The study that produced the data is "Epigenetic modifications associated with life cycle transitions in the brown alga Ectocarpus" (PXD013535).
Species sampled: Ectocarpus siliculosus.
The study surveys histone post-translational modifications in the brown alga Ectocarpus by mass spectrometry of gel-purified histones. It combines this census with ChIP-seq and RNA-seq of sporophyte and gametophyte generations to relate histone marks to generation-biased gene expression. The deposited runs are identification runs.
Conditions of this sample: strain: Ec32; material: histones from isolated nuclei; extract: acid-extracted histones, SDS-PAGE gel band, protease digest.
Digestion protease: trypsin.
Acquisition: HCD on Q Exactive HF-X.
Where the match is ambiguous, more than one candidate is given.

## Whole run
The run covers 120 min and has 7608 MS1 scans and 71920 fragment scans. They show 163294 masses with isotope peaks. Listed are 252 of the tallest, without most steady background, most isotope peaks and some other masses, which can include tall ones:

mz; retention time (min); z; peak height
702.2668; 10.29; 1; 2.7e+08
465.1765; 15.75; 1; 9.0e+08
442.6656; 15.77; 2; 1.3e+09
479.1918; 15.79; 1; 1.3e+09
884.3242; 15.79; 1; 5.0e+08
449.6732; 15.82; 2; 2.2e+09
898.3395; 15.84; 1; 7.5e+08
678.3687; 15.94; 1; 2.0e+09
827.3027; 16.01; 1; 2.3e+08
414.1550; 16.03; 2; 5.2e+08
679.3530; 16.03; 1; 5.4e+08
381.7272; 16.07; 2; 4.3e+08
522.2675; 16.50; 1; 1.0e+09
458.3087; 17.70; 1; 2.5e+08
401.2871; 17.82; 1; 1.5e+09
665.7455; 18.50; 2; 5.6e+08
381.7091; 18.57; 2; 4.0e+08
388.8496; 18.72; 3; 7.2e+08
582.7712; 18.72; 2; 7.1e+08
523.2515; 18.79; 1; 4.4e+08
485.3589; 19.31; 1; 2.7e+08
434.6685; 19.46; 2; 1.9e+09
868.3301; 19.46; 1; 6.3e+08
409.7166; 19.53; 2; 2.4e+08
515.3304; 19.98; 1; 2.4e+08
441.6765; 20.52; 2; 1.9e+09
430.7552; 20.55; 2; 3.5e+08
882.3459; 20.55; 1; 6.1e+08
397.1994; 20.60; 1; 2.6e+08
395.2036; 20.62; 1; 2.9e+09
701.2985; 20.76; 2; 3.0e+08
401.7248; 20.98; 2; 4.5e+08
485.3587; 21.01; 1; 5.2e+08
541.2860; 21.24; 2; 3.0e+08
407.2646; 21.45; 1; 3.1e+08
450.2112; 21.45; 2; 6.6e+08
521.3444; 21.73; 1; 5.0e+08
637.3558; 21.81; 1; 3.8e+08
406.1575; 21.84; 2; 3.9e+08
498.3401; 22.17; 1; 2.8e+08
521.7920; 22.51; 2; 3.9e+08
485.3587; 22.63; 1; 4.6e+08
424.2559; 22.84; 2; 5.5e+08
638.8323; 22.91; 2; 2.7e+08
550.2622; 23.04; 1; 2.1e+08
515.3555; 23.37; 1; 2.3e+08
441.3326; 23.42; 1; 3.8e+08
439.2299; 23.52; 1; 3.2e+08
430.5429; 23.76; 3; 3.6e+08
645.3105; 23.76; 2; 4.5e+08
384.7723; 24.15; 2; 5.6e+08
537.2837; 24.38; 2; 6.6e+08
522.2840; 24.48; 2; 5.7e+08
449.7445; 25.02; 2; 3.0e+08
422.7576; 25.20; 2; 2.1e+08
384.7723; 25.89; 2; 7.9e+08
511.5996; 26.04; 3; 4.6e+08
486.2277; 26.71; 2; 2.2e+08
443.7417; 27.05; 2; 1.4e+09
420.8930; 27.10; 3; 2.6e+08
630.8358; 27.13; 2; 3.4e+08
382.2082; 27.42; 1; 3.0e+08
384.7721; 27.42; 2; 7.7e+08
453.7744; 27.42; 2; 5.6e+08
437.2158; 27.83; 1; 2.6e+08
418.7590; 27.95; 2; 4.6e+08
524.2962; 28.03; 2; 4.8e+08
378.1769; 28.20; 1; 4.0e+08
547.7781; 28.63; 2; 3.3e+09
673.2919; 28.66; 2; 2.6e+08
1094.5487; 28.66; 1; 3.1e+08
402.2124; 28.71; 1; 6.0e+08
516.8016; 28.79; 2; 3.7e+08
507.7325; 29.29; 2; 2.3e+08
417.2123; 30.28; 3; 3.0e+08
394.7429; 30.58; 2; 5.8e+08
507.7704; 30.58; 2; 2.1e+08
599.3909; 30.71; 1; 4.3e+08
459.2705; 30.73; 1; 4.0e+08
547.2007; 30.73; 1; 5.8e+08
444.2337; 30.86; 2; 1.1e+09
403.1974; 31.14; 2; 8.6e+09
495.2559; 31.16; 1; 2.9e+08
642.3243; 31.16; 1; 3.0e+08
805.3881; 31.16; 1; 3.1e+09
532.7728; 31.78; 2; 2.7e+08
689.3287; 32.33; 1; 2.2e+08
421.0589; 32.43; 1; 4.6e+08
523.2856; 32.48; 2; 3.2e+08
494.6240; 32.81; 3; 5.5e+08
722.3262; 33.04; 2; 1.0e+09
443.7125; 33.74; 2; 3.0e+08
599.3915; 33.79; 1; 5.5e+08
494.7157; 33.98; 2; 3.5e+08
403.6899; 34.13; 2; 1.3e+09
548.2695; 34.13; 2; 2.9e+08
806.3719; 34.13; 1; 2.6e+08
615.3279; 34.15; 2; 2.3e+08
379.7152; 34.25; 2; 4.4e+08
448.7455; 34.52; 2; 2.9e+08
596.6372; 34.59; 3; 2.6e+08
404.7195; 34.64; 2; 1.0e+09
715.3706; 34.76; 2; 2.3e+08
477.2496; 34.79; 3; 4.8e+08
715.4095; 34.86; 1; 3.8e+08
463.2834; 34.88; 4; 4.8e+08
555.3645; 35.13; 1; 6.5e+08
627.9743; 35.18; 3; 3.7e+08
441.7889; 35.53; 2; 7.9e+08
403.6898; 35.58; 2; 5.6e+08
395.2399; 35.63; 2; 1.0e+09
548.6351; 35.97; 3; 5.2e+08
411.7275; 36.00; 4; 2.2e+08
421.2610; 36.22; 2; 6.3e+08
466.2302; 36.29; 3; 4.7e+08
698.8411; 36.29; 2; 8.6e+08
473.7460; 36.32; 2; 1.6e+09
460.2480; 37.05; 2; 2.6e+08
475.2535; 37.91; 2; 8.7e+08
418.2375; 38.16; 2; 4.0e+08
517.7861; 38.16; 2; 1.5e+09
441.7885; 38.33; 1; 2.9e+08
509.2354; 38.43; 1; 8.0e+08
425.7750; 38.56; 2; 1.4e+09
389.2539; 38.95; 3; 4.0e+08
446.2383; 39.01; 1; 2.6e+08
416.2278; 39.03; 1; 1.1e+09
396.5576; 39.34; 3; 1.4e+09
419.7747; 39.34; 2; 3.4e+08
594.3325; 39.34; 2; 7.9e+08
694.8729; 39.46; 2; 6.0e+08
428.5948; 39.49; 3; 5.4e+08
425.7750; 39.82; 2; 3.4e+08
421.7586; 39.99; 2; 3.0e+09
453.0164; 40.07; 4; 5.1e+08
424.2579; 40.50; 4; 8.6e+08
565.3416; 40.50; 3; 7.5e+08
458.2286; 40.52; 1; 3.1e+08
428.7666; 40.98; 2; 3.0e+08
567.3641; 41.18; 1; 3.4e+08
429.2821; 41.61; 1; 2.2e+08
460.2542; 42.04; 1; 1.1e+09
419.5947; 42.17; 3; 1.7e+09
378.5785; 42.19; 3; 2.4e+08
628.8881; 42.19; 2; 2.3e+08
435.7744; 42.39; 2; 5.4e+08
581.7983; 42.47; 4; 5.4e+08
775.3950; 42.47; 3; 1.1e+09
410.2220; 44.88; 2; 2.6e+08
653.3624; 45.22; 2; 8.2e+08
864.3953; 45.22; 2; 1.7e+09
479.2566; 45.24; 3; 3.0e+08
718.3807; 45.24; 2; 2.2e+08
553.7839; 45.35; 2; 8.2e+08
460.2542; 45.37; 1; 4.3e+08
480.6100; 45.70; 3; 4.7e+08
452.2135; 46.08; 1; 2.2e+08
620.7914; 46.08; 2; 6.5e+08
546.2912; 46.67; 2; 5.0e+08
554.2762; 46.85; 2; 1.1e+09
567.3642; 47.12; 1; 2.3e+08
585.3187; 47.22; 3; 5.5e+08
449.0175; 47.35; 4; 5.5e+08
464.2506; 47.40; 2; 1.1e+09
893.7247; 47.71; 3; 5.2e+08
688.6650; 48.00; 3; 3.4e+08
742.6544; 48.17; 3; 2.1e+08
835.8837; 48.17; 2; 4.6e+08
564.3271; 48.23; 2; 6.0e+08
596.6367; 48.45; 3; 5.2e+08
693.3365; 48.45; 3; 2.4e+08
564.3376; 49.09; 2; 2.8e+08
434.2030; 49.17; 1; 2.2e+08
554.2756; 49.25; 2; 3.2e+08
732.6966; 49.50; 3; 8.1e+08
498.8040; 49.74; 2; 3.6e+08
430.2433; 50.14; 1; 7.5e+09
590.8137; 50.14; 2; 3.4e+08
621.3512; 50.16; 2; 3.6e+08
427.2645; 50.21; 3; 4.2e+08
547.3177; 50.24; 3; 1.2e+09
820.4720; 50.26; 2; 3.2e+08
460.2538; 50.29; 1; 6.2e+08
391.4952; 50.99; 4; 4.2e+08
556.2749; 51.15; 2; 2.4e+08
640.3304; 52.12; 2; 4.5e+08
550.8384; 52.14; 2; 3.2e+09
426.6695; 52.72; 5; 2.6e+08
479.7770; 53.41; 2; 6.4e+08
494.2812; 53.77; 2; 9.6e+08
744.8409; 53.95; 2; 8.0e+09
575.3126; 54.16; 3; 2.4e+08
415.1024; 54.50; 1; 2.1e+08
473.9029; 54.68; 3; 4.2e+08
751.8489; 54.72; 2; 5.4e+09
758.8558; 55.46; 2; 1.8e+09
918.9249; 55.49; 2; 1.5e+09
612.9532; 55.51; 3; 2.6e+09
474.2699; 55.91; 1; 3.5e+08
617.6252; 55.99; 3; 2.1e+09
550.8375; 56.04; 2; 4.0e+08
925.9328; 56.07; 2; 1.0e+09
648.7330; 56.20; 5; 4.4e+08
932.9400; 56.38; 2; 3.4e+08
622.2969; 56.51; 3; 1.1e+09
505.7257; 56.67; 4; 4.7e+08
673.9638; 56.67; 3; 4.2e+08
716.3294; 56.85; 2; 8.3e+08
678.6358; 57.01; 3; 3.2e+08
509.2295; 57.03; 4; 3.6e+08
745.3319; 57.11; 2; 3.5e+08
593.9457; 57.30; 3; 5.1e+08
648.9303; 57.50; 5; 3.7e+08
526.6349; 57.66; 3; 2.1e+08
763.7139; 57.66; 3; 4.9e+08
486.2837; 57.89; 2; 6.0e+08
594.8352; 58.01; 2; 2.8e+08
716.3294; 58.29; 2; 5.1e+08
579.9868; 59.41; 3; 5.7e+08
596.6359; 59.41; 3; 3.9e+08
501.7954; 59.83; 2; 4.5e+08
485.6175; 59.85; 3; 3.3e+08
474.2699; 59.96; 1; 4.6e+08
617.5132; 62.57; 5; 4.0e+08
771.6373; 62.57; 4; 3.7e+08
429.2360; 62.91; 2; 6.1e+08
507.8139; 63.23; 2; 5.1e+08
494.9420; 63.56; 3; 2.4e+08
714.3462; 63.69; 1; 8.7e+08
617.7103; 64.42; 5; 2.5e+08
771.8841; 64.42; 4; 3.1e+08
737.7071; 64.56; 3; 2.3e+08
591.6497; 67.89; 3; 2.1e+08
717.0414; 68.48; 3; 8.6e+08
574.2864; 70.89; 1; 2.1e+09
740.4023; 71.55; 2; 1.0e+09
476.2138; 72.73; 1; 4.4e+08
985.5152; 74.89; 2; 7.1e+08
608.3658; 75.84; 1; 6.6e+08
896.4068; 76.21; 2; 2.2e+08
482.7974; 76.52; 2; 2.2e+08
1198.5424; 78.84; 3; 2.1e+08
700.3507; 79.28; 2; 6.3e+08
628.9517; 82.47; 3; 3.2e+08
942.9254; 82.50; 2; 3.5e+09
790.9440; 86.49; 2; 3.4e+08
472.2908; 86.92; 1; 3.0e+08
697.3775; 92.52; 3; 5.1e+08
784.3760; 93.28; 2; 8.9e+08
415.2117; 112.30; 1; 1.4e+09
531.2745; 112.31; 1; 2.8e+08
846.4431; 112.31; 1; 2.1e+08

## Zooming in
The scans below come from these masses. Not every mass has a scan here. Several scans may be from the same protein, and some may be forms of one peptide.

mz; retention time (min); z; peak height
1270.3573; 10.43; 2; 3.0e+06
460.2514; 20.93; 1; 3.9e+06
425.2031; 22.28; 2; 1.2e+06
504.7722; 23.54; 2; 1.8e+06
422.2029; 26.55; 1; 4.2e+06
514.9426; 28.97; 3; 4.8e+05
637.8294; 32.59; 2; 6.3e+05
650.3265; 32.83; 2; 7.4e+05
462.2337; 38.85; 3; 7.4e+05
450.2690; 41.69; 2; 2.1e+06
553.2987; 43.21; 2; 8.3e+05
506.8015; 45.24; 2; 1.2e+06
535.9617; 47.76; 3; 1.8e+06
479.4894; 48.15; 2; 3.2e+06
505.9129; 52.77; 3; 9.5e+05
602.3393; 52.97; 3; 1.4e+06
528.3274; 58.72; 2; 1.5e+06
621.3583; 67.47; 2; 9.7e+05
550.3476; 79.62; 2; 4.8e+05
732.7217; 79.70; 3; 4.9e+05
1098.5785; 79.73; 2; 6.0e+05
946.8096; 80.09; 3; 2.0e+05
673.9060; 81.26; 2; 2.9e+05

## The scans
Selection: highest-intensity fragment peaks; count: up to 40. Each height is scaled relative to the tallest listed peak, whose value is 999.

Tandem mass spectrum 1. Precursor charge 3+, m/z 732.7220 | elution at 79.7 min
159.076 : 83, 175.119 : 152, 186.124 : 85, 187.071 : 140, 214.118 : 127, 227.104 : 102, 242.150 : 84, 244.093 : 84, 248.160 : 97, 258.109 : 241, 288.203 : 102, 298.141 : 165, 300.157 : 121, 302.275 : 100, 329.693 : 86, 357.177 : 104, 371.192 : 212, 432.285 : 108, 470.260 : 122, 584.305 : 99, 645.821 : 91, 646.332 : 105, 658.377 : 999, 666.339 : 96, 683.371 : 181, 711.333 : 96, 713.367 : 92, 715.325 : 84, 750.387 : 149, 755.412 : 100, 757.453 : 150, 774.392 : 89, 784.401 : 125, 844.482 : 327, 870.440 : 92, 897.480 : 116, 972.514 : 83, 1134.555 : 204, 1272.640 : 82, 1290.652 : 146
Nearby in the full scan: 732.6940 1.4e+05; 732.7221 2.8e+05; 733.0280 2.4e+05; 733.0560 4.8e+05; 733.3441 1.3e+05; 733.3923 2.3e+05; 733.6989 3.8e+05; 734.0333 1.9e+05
Ranked matches:
#1 AGELVNVLQDANQSVPEALTK (99%)
Annotated peaks:
* 248.16 = y2
* 432.29 = y4
* 658.38 = y6
* 329.69 = y6(2+)
* 757.45 = y7
* 844.48 = y8
* 1272.64 = y12
* 258.11 = b3
* 371.19 = b4
* 470.26 = b5
* 584.31 = b6
* 683.37 = b7
* 666.34 = b7-17
* 159.08 = internal-GE-28
* 186.12 = internal-VN-28
* 187.07 = internal-GE
* 214.12 = internal-VN
* 227.10 = internal-PE
* 242.15 = internal-LQ
* 244.09 = internal-QD
* 298.14 = internal-PEA
* 300.16 = internal-GEL
* 357.18 = internal-LQD
Probably co-isolated: YSQGNVSAVGVTYDGHTALTR [z=3] - y1 175.12, y7 755.41, y8 870.44, y10 1134.56, y12 1290.65

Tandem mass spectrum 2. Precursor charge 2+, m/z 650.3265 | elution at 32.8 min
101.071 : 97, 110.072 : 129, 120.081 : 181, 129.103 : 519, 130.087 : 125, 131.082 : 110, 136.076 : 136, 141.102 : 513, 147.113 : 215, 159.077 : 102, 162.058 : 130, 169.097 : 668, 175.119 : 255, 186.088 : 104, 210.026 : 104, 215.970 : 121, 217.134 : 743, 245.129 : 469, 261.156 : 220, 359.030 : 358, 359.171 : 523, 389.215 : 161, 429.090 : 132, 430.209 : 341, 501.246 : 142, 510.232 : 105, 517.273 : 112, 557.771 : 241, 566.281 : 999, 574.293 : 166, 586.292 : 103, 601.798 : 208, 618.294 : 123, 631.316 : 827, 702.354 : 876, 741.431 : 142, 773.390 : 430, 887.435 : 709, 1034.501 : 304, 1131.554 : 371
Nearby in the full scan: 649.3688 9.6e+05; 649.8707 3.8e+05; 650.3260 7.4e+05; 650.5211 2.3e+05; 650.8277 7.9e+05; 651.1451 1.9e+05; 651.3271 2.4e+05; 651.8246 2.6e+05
Ranked matches:
#1 PAPFNAAGGGAGAGGK (99%)
Annotated peaks:
* 147.11 = y1
* 261.16 = y3
* 389.22 = y5
* 517.27 = y7
* 574.29 = y8
* 631.32 = y9
* 702.35 = y10
* 773.39 = y11
* 887.44 = y12
* 1034.50 = y13
* 1131.55 = y14
* 566.28 = y14(2+)
* 601.80 = y15(2+)
* 169.10 = b2
* 129.10 = y1-18
* 130.09 = y1-17
* 557.77 = y14-17(2+)
* 510.23 = b5-17
* 141.10 = a2
* 186.09 = internal-NA
* 217.13 = internal-PF-28
* 245.13 = internal-PF
* 359.17 = internal-PFN
* 430.21 = internal-APFN
* 501.25 = internal-PFNAA
* 120.08 = imm(F)

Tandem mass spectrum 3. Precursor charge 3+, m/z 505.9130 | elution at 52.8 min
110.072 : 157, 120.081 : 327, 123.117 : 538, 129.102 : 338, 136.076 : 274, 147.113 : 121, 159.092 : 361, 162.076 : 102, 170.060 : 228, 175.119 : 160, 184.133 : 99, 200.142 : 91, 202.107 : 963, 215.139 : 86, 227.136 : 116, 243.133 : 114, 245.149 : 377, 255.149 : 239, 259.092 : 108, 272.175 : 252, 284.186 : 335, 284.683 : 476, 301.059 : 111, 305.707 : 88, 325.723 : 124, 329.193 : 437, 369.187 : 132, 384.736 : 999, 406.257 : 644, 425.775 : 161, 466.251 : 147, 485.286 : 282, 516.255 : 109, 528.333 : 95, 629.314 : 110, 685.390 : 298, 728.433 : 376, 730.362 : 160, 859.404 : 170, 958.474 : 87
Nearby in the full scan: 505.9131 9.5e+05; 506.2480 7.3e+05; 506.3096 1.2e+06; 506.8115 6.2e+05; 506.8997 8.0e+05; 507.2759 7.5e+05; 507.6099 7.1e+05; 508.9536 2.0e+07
Ranked matches:
#1 WLEEVETYHPGR (99%)
Annotated peaks:
* 175.12 = y1
* 329.19 = y3
* 466.25 = y4
* 629.31 = y5
* 730.36 = y6
* 859.40 = y7
* 958.47 = y8
* 272.18 = a2
* 110.07 = imm(H)
* 136.08 = imm(Y)
* 159.09 = imm(W)

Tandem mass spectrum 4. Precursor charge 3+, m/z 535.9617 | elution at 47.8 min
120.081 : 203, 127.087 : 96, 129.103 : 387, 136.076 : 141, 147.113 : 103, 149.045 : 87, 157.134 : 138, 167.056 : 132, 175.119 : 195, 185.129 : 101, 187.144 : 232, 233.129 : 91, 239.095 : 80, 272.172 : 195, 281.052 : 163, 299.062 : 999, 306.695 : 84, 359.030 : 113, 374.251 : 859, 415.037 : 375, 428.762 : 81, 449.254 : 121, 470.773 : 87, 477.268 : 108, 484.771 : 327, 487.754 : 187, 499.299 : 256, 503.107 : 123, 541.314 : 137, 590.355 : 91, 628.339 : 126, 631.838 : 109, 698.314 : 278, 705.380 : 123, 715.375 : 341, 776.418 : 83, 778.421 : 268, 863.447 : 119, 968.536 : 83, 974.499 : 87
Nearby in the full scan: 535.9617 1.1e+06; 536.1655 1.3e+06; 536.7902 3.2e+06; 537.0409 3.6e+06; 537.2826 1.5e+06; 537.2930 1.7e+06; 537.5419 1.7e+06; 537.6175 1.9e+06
Ranked matches:
#1 ALAHITGGGLSENIPR (90%)
Annotated peaks:
* 175.12 = y1
* 272.17 = y2
* 499.30 = y4
* 628.34 = y5
* 715.38 = y6
* 185.13 = b2
* 778.42 = b9
* 157.13 = a2

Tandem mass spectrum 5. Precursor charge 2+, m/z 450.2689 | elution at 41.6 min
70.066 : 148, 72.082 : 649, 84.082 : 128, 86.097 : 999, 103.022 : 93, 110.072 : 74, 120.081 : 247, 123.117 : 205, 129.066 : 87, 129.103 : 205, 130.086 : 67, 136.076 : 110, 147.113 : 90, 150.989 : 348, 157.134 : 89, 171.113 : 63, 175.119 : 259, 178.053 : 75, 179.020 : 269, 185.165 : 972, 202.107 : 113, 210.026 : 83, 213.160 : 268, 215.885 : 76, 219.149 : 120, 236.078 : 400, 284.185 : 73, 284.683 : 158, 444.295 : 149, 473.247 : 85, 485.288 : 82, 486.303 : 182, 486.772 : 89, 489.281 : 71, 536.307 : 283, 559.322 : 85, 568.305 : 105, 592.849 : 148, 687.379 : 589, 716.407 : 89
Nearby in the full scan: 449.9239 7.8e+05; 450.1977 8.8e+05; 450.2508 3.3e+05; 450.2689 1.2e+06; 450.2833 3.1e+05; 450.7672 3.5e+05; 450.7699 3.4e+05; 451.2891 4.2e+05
Ranked matches:
#1 VLGADVAVR (99%)
Annotated peaks:
* 175.12 = y1
* 444.30 = y4
* 559.32 = y5
* 687.38 = y7
* 213.16 = b2
* 185.17 = a2
* 129.07 = internal-GA
* 171.11 = internal-LG
* 72.08 = imm(V)
* 86.10 = imm(L/I)

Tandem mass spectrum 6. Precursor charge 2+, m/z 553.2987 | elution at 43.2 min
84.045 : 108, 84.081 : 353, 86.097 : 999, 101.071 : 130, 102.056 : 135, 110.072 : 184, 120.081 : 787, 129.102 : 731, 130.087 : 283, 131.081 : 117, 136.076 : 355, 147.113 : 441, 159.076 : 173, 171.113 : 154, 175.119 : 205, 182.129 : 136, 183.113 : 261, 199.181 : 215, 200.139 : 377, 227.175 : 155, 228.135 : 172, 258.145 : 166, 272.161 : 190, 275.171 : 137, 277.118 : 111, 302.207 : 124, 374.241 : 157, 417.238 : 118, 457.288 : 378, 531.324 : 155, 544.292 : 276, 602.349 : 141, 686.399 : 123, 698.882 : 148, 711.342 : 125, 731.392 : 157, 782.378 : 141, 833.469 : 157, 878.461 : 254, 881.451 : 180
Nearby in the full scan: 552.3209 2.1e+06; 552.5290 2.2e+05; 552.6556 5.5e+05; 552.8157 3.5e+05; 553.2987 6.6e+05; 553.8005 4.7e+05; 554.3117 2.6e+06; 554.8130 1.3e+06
Ranked matches:
#1 QVFEEVVQK (99%)
Annotated peaks:
* 147.11 = y1
* 275.17 = y2
* 374.24 = y3
* 602.35 = y5
* 731.39 = y6
* 878.46 = y7
* 228.14 = b2
* 129.10 = y1-18
* 130.09 = y1-17
* 258.15 = y2-17
* 101.07 = a1
* 200.14 = a2
* 544.29 = p-18(2+)
* 84.05 = imm(E-18)
* 84.08 = imm(K-17)
* 102.06 = imm(E)
* 120.08 = imm(F)

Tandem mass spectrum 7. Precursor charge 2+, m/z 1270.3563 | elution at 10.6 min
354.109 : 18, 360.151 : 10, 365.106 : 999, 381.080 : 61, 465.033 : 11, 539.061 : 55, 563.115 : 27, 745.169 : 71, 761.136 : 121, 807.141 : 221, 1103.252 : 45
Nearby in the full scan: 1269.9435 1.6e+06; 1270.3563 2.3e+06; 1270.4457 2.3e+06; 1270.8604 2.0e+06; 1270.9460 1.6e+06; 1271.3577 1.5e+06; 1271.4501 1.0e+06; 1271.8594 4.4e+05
Ranked matches: unknown

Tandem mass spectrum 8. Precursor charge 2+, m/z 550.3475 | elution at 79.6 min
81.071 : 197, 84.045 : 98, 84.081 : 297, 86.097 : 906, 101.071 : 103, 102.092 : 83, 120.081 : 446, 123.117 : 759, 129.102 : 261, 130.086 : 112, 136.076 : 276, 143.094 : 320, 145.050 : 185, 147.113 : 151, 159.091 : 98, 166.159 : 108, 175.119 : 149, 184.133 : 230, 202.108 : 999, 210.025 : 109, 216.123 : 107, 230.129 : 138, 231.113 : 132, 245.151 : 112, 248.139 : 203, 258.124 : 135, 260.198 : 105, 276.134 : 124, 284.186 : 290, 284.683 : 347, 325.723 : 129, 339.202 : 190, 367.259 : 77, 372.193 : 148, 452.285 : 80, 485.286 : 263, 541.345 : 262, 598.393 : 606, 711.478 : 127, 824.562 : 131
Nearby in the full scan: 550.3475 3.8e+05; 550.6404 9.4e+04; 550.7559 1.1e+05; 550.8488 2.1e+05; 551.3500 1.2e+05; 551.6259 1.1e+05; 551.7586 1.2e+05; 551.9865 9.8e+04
Ranked matches:
#1 QFLLPLQLK (99%)
Annotated peaks:
* 147.11 = y1
* 260.20 = y2
* 598.39 = y5
* 711.48 = y6
* 824.56 = y7
* 276.13 = b2
* 129.10 = y1-18
* 130.09 = y1-17
* 258.12 = b2-18
* 372.19 = b3-17
* 101.07 = a1
* 248.14 = a2
* 541.35 = p-18(2+)
* 339.20 = internal-PLQ
* 452.29 = internal-LPLQ
* 84.05 = imm(Q-17)
* 84.08 = imm(K-17)
* 86.10 = imm(L/I)
* 120.08 = imm(F)

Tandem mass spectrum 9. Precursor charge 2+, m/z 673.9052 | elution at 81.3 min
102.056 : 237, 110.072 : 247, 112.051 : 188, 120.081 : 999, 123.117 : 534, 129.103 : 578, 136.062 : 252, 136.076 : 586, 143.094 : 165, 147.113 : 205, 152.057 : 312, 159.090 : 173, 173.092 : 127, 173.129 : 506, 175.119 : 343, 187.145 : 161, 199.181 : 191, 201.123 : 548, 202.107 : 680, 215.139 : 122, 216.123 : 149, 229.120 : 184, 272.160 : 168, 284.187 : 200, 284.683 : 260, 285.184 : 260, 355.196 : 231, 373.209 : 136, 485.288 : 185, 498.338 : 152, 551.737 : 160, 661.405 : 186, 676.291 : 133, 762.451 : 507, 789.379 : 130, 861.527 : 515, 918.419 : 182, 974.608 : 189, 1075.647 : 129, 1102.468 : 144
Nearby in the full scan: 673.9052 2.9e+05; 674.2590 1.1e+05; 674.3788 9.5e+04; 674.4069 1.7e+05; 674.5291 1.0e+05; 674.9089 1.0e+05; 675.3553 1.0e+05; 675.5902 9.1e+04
Ranked matches:
#1 SLATLVTYPLIR (99%)
Annotated peaks:
* 175.12 = y1
* 498.34 = y4
* 661.41 = y5
* 762.45 = y6
* 861.53 = y7
* 974.61 = y8
* 1075.65 = y9
* 201.12 = b2
* 272.16 = b3
* 373.21 = b4
* 355.20 = b4-18
* 173.13 = a2
* 136.08 = imm(Y)

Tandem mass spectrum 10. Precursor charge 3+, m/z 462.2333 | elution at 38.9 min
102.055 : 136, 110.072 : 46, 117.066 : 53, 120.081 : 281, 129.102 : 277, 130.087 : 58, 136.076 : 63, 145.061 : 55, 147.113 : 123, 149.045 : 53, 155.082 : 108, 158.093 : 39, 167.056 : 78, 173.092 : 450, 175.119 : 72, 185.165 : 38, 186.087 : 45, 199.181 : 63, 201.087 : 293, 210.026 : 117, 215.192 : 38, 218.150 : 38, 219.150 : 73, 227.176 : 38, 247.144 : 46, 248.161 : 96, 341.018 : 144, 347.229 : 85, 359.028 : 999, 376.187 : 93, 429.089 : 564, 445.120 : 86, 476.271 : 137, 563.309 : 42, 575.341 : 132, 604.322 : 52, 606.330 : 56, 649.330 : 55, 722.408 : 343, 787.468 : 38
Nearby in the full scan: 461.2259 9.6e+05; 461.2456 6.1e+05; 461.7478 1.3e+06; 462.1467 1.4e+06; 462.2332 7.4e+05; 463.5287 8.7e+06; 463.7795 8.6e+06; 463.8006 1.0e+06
Ranked matches:
#1 SGDGPHAAVVEFAK (90%)
Annotated peaks:
* 147.11 = y1
* 218.15 = y2
* 563.31 = y11(2+)
* 649.33 = y13(2+)
* 145.06 = b2
* 129.10 = y1-18
* 130.09 = y1-17
* 117.07 = a2
* 102.06 = imm(E)
* 110.07 = imm(H)
* 120.08 = imm(F)

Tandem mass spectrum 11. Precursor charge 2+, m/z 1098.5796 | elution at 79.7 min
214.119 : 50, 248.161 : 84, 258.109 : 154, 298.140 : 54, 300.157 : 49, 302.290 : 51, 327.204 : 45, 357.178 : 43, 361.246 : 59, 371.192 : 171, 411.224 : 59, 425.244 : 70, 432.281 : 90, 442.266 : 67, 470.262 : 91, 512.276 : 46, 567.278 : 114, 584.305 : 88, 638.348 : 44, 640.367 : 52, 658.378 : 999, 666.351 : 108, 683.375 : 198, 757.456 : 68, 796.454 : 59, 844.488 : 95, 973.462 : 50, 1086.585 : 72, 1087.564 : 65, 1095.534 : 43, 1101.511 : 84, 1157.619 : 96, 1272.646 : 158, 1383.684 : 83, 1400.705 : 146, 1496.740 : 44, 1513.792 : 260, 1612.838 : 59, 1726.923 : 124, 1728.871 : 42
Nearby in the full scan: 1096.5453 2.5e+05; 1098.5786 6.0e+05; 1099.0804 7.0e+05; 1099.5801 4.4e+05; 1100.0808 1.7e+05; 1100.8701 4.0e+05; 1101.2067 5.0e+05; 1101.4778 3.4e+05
Same neutral mass as scan 1, at another charge and at about the same time. Recurring here: that scan's b6, b7, y2, y4, y6, y7, y8 and y12.
Ranked matches:
#1 AGELVNVLQDANQSVPEALTK (99%)
Annotated peaks:
* 248.16 = y2
* 361.25 = y3
* 432.28 = y4
* 658.38 = y6
* 757.46 = y7
* 844.49 = y8
* 1086.59 = y10
* 1157.62 = y11
* 1272.65 = y12
* 1400.71 = y13
* 1513.79 = y14
* 258.11 = b3
* 371.19 = b4
* 470.26 = b5
* 584.31 = b6
* 683.38 = b7
* 796.45 = b8
* 640.37 = y6-18
* 1383.68 = y13-17
* 567.28 = b6-17
* 666.35 = b7-17
* 442.27 = a5
* 214.12 = internal-VN
* 298.14 = internal-PEA
* 300.16 = internal-GEL
* 327.20 = internal-LVN
* 357.18 = internal-LQD
* 411.22 = internal-PEAL
* 512.28 = internal-PEALT

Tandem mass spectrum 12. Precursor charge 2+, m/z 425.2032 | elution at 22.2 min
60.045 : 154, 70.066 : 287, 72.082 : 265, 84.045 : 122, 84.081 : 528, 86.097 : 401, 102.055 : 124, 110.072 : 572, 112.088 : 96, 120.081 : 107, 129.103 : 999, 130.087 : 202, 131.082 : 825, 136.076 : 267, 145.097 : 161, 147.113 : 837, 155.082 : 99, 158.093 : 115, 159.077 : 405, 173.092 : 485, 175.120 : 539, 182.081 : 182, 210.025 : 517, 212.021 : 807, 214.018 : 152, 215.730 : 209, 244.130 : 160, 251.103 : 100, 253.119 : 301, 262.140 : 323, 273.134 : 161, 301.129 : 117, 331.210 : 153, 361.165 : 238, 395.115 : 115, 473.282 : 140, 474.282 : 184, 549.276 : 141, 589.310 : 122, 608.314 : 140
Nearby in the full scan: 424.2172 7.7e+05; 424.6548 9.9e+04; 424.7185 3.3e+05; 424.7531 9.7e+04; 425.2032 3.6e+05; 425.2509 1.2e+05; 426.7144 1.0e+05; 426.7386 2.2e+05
Ranked matches: no peptide assigned

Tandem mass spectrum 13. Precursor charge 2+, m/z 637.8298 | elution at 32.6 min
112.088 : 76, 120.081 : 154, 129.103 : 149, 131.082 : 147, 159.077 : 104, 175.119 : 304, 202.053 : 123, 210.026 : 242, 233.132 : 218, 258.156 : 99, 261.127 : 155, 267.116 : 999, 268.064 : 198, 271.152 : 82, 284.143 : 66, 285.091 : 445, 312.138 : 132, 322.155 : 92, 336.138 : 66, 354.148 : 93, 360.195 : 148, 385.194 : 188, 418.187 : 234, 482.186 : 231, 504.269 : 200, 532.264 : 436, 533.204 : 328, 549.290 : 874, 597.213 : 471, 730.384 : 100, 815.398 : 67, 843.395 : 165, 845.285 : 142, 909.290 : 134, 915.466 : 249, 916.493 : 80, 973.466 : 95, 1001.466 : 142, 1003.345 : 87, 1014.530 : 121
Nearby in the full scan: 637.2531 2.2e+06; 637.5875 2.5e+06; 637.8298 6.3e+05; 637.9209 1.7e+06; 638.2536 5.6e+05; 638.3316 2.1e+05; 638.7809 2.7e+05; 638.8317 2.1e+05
Ranked matches:
#1 M[Oxidation]LVGQGAAVEQR (90%)
Annotated peaks:
* 175.12 = y1
* 730.38 = y7
* 915.47 = y9
* 1014.53 = y10
* 261.13 = b2
* 360.20 = b3
* 233.13 = a2
* 112.09 = imm(R-17)

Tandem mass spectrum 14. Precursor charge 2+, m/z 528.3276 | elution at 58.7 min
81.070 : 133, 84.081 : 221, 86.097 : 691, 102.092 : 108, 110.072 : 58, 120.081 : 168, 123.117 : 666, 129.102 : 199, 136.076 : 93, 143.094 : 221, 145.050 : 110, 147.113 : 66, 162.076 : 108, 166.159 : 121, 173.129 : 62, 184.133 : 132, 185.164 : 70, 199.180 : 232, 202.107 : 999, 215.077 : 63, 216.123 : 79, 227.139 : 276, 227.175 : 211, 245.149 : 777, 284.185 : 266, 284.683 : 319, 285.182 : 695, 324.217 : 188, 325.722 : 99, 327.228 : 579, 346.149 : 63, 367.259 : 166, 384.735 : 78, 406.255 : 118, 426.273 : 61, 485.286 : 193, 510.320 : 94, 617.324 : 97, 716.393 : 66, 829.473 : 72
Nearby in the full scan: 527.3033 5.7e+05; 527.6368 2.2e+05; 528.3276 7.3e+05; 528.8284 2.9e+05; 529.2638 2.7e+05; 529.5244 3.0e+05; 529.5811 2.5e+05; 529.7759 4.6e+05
Ranked matches:
#1 LLLVGDAAVGK (90%)
Annotated peaks:
* 147.11 = y1
* 617.32 = y7
* 716.39 = y8
* 829.47 = y9
* 227.18 = b2
* 129.10 = y1-18
* 199.18 = a2
* 84.08 = imm(K-17)
* 86.10 = imm(L/I)

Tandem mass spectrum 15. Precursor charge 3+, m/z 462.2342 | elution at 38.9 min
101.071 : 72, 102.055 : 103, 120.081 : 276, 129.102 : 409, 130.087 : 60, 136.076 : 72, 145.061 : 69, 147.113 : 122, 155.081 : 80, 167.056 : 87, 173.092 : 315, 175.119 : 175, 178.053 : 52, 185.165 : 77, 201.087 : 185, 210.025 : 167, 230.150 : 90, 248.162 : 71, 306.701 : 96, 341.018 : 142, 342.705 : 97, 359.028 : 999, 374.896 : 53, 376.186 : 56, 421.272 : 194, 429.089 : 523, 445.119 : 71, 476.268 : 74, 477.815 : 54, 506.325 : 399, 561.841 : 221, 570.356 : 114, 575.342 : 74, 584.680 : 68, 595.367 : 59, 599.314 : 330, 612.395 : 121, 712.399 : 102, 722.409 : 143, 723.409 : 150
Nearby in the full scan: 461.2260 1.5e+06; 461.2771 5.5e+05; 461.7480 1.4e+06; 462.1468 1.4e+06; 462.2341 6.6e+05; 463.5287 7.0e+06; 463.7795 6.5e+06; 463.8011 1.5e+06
Ranked matches:
#1 SGDGPHAAVVEFAK (60%)
#2 anything else (40%)
Annotated peaks:
* 147.11 = y1
* 145.06 = b2
* 129.10 = y1-18
* 130.09 = y1-17
* 102.06 = imm(E)
* 120.08 = imm(F)

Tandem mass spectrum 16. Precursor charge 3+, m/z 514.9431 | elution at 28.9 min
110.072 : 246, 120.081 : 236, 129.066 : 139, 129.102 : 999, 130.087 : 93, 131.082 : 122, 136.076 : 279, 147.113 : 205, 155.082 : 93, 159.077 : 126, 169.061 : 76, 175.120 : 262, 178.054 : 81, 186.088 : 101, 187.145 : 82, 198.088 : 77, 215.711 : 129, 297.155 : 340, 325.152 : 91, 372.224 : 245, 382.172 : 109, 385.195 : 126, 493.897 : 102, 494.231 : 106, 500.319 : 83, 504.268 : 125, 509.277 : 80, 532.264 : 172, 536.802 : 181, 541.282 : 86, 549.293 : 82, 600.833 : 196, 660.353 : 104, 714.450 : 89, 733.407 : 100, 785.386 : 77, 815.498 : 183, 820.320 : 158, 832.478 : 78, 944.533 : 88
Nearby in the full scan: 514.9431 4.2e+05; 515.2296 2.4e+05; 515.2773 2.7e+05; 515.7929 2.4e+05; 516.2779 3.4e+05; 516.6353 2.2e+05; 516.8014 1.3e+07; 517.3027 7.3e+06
Ranked matches:
#1 EGGVGAGAETTIKPGAK (99%)
Annotated peaks:
* 147.11 = y1
* 372.22 = y4
* 500.32 = y5
* 714.45 = y7
* 815.50 = y8
* 944.53 = y9
* 536.80 = y11(2+)
* 600.83 = y13(2+)
* 129.10 = y1-18
* 130.09 = y1-17
* 169.06 = b2-18
* 325.15 = b4-18
* 382.17 = b5-18
* 159.08 = a2
* 186.09 = internal-GAG

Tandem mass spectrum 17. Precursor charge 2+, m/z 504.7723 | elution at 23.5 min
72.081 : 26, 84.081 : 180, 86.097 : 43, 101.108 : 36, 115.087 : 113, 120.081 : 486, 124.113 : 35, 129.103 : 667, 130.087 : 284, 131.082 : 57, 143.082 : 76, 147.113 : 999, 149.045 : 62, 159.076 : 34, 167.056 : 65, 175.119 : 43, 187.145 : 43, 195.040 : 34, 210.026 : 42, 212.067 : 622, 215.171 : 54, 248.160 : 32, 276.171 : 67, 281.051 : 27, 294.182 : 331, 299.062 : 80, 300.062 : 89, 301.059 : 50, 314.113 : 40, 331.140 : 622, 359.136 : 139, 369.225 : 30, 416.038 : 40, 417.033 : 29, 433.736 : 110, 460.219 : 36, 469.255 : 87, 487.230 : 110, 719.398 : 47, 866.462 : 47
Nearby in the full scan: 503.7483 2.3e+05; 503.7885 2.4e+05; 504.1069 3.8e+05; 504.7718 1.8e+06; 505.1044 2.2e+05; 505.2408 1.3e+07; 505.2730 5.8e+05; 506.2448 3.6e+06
Ranked matches:
#1 AAFDKEVTK (99%)
Annotated peaks:
* 147.11 = y1
* 248.16 = y2
* 719.40 = y6
* 866.46 = y7
* 433.74 = y7(2+)
* 469.26 = y8(2+)
* 143.08 = b2
* 129.10 = y1-18
* 130.09 = y1-17
* 115.09 = a2
* 72.08 = imm(V)
* 84.08 = imm(K-17)
* 101.11 = imm(K)
* 120.08 = imm(F)

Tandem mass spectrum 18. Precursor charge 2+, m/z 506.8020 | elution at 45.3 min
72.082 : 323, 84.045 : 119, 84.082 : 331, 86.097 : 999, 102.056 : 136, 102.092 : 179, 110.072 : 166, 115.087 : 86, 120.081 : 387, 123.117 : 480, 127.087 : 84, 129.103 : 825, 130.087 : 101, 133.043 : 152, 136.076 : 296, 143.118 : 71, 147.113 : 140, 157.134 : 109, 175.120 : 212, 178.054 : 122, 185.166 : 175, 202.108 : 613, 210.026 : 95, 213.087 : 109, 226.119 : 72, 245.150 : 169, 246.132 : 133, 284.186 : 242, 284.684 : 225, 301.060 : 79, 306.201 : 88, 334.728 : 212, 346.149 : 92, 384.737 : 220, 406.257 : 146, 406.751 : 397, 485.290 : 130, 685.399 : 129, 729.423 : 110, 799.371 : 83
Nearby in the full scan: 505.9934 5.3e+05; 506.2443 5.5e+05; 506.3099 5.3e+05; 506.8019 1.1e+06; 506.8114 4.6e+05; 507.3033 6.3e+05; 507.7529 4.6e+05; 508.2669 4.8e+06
Ranked matches: unassigned

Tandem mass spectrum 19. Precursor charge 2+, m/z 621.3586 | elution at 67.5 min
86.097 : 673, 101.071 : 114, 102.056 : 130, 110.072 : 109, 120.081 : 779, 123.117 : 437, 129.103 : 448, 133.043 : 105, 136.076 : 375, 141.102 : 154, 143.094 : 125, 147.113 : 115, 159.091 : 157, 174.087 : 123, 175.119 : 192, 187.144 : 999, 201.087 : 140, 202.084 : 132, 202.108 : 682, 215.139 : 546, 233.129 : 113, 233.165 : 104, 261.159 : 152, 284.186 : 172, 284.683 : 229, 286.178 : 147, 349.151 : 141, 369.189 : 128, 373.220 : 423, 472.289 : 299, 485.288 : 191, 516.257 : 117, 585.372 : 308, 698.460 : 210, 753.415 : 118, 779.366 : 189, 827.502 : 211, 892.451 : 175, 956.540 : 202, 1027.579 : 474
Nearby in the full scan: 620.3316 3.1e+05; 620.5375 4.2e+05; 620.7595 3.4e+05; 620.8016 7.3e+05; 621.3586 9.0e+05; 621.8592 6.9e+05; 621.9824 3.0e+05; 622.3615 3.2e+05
Ranked matches:
#1 TLAEELLVPTR (99%)
Annotated peaks:
* 175.12 = y1
* 373.22 = y3
* 472.29 = y4
* 585.37 = y5
* 698.46 = y6
* 827.50 = y7
* 956.54 = y8
* 1027.58 = y9
* 215.14 = b2
* 286.18 = b3
* 284.19 = y5-18(2+)
* 187.14 = a2
* 201.09 = internal-AE
* 86.10 = imm(L/I)
* 102.06 = imm(E)

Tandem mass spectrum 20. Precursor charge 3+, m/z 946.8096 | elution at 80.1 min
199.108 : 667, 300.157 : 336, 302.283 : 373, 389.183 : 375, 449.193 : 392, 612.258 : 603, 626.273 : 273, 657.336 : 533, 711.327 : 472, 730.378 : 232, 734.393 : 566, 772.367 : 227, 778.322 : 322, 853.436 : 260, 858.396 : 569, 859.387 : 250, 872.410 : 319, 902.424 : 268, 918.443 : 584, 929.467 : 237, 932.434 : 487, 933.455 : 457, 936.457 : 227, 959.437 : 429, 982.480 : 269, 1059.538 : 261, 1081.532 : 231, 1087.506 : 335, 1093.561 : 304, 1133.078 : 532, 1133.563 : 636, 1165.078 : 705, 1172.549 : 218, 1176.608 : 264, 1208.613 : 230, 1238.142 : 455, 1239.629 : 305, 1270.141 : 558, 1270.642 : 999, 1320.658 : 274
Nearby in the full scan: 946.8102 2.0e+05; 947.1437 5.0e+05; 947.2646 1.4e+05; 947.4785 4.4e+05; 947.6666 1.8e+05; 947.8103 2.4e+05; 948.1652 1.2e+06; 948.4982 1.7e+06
Ranked matches:
#1 TPTPLPDALRGEQYAFVTM[Oxidation]PVSEFR (90%)
Annotated peaks:
* 734.39 = y6
* 982.48 = y8
* 1081.53 = y9
* 1165.08 = y20(2+)
* 1270.14 = y22(2+)
* 1320.66 = y23(2+)
* 199.11 = b2
* 300.16 = b3
* 1133.08 = y20-64(2+)
* 1238.14 = y22-64(2+)
* 1270.64 = y22(2+) M+1

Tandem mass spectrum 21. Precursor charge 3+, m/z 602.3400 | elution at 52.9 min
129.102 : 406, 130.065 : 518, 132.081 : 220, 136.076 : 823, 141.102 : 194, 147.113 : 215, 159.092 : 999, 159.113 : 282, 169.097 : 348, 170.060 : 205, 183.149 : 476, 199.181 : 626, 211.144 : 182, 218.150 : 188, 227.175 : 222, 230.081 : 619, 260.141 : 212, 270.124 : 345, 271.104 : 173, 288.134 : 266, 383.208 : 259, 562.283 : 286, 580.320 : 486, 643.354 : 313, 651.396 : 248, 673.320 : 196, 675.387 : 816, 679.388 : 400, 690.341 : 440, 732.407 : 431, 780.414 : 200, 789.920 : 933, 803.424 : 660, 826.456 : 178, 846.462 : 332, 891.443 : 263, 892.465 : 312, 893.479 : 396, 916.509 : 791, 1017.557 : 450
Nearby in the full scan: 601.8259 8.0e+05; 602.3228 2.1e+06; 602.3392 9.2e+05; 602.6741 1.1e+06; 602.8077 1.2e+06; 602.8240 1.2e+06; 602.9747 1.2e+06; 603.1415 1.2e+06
Ranked matches:
#1 ILDNPSLLANTAPGRPR (90%)
Annotated peaks:
* 675.39 = y13(2+)
* 732.41 = y14(2+)
* 789.92 = y15(2+)
* 846.46 = y16(2+)
* 227.18 = b2
* 199.18 = a2
Probably co-isolated: RTPPAGVFYQGWSATPIANGSLGHDIHHPRGDAK [z=6] - y1 147.11, y2 218.15, b6 580.32, y6 643.35, b7 679.39, y7 780.41, b8 826.46

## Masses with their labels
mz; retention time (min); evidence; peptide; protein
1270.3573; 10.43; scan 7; not assigned; -
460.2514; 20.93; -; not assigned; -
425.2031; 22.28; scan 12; not assigned; -
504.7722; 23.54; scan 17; AAFDKEVTK; Trifunctional purine biosynthetic protein adenosine-3 (D8LT70)
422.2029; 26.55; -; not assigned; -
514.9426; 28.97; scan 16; EGGVGAGAETTIKPGAK; DUF1092 family protein (D7G764)
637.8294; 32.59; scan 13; M[Oxidation]LVGQGAAVEQR; Uncharacterized protein (D7FP01)
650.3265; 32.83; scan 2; PAPFNAAGGGAGAGGK; Trifunctional purine biosynthetic protein adenosine-3 (D8LT70)
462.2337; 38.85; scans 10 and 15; SGDGPHAAVVEFAK; Trifunctional purine biosynthetic protein adenosine-3 (D8LT70)
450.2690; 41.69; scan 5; VLGADVAVR; Trifunctional purine biosynthetic protein adenosine-3 (D8LT70)
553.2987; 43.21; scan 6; QVFEEVVQK; Rab18
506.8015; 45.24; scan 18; not assigned; -
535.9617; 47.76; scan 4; ALAHITGGGLSENIPR; Trifunctional purine biosynthetic protein adenosine-3 (D8LT70)
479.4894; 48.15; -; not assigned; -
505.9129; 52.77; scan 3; WLEEVETYHPGR; Rab18
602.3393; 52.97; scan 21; ILDNPSLLANTAPGRPR; Rab18
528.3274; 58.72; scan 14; LLLVGDAAVGK; Rab18
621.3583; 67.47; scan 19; TLAEELLVPTR; Trifunctional purine biosynthetic protein adenosine-3 (D8LT70)
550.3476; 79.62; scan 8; QFLLPLQLK; Uncharacterized protein (D7FP01)
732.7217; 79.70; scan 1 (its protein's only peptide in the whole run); AGELVNVLQDANQSVPEALTK; RNA helicase (D8LEE8) (rests on one peptide)
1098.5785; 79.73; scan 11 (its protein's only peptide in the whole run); AGELVNVLQDANQSVPEALTK; RNA helicase (D8LEE8) (rests on one peptide)
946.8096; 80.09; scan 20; TPTPLPDALRGEQYAFVTM[Oxidation]PVSEFR; DUF1092 family protein (D7G764)
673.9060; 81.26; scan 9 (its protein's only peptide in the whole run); SLATLVTYPLIR; Uncharacterized protein (D7G485) (rests on one peptide)

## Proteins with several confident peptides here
- Scans 2, 4, 5, 10, 17 and 19: 6 peptides of Trifunctional purine biosynthetic protein adenosine-3 (Esi_0081_0020, D8LT70). These scans cover residues 178-191, 644-652, 999-1014, 1017-1027 and 1044-1068 of its 1217 residues. Scan 15 may belong here too.
- Scans 3, 6, 14 and 21: 4 peptides of Rab18, RAB family GTPase (Rab18, D7G245). These scans cover residues 15-25, 106-117 and 165-190 of its 210 residues.
- Scans 8 and 13: 2 peptides of Uncharacterized protein (Esi_0183_0067, D7FP01). These scans cover residues 105-116 and 134-142 of its 156 residues.
- Scans 16 and 20: 2 peptides of DUF1092 family protein (Esi_0008_0228, D7G764). These scans cover residues 15-31 and 164-188 of its 310 residues.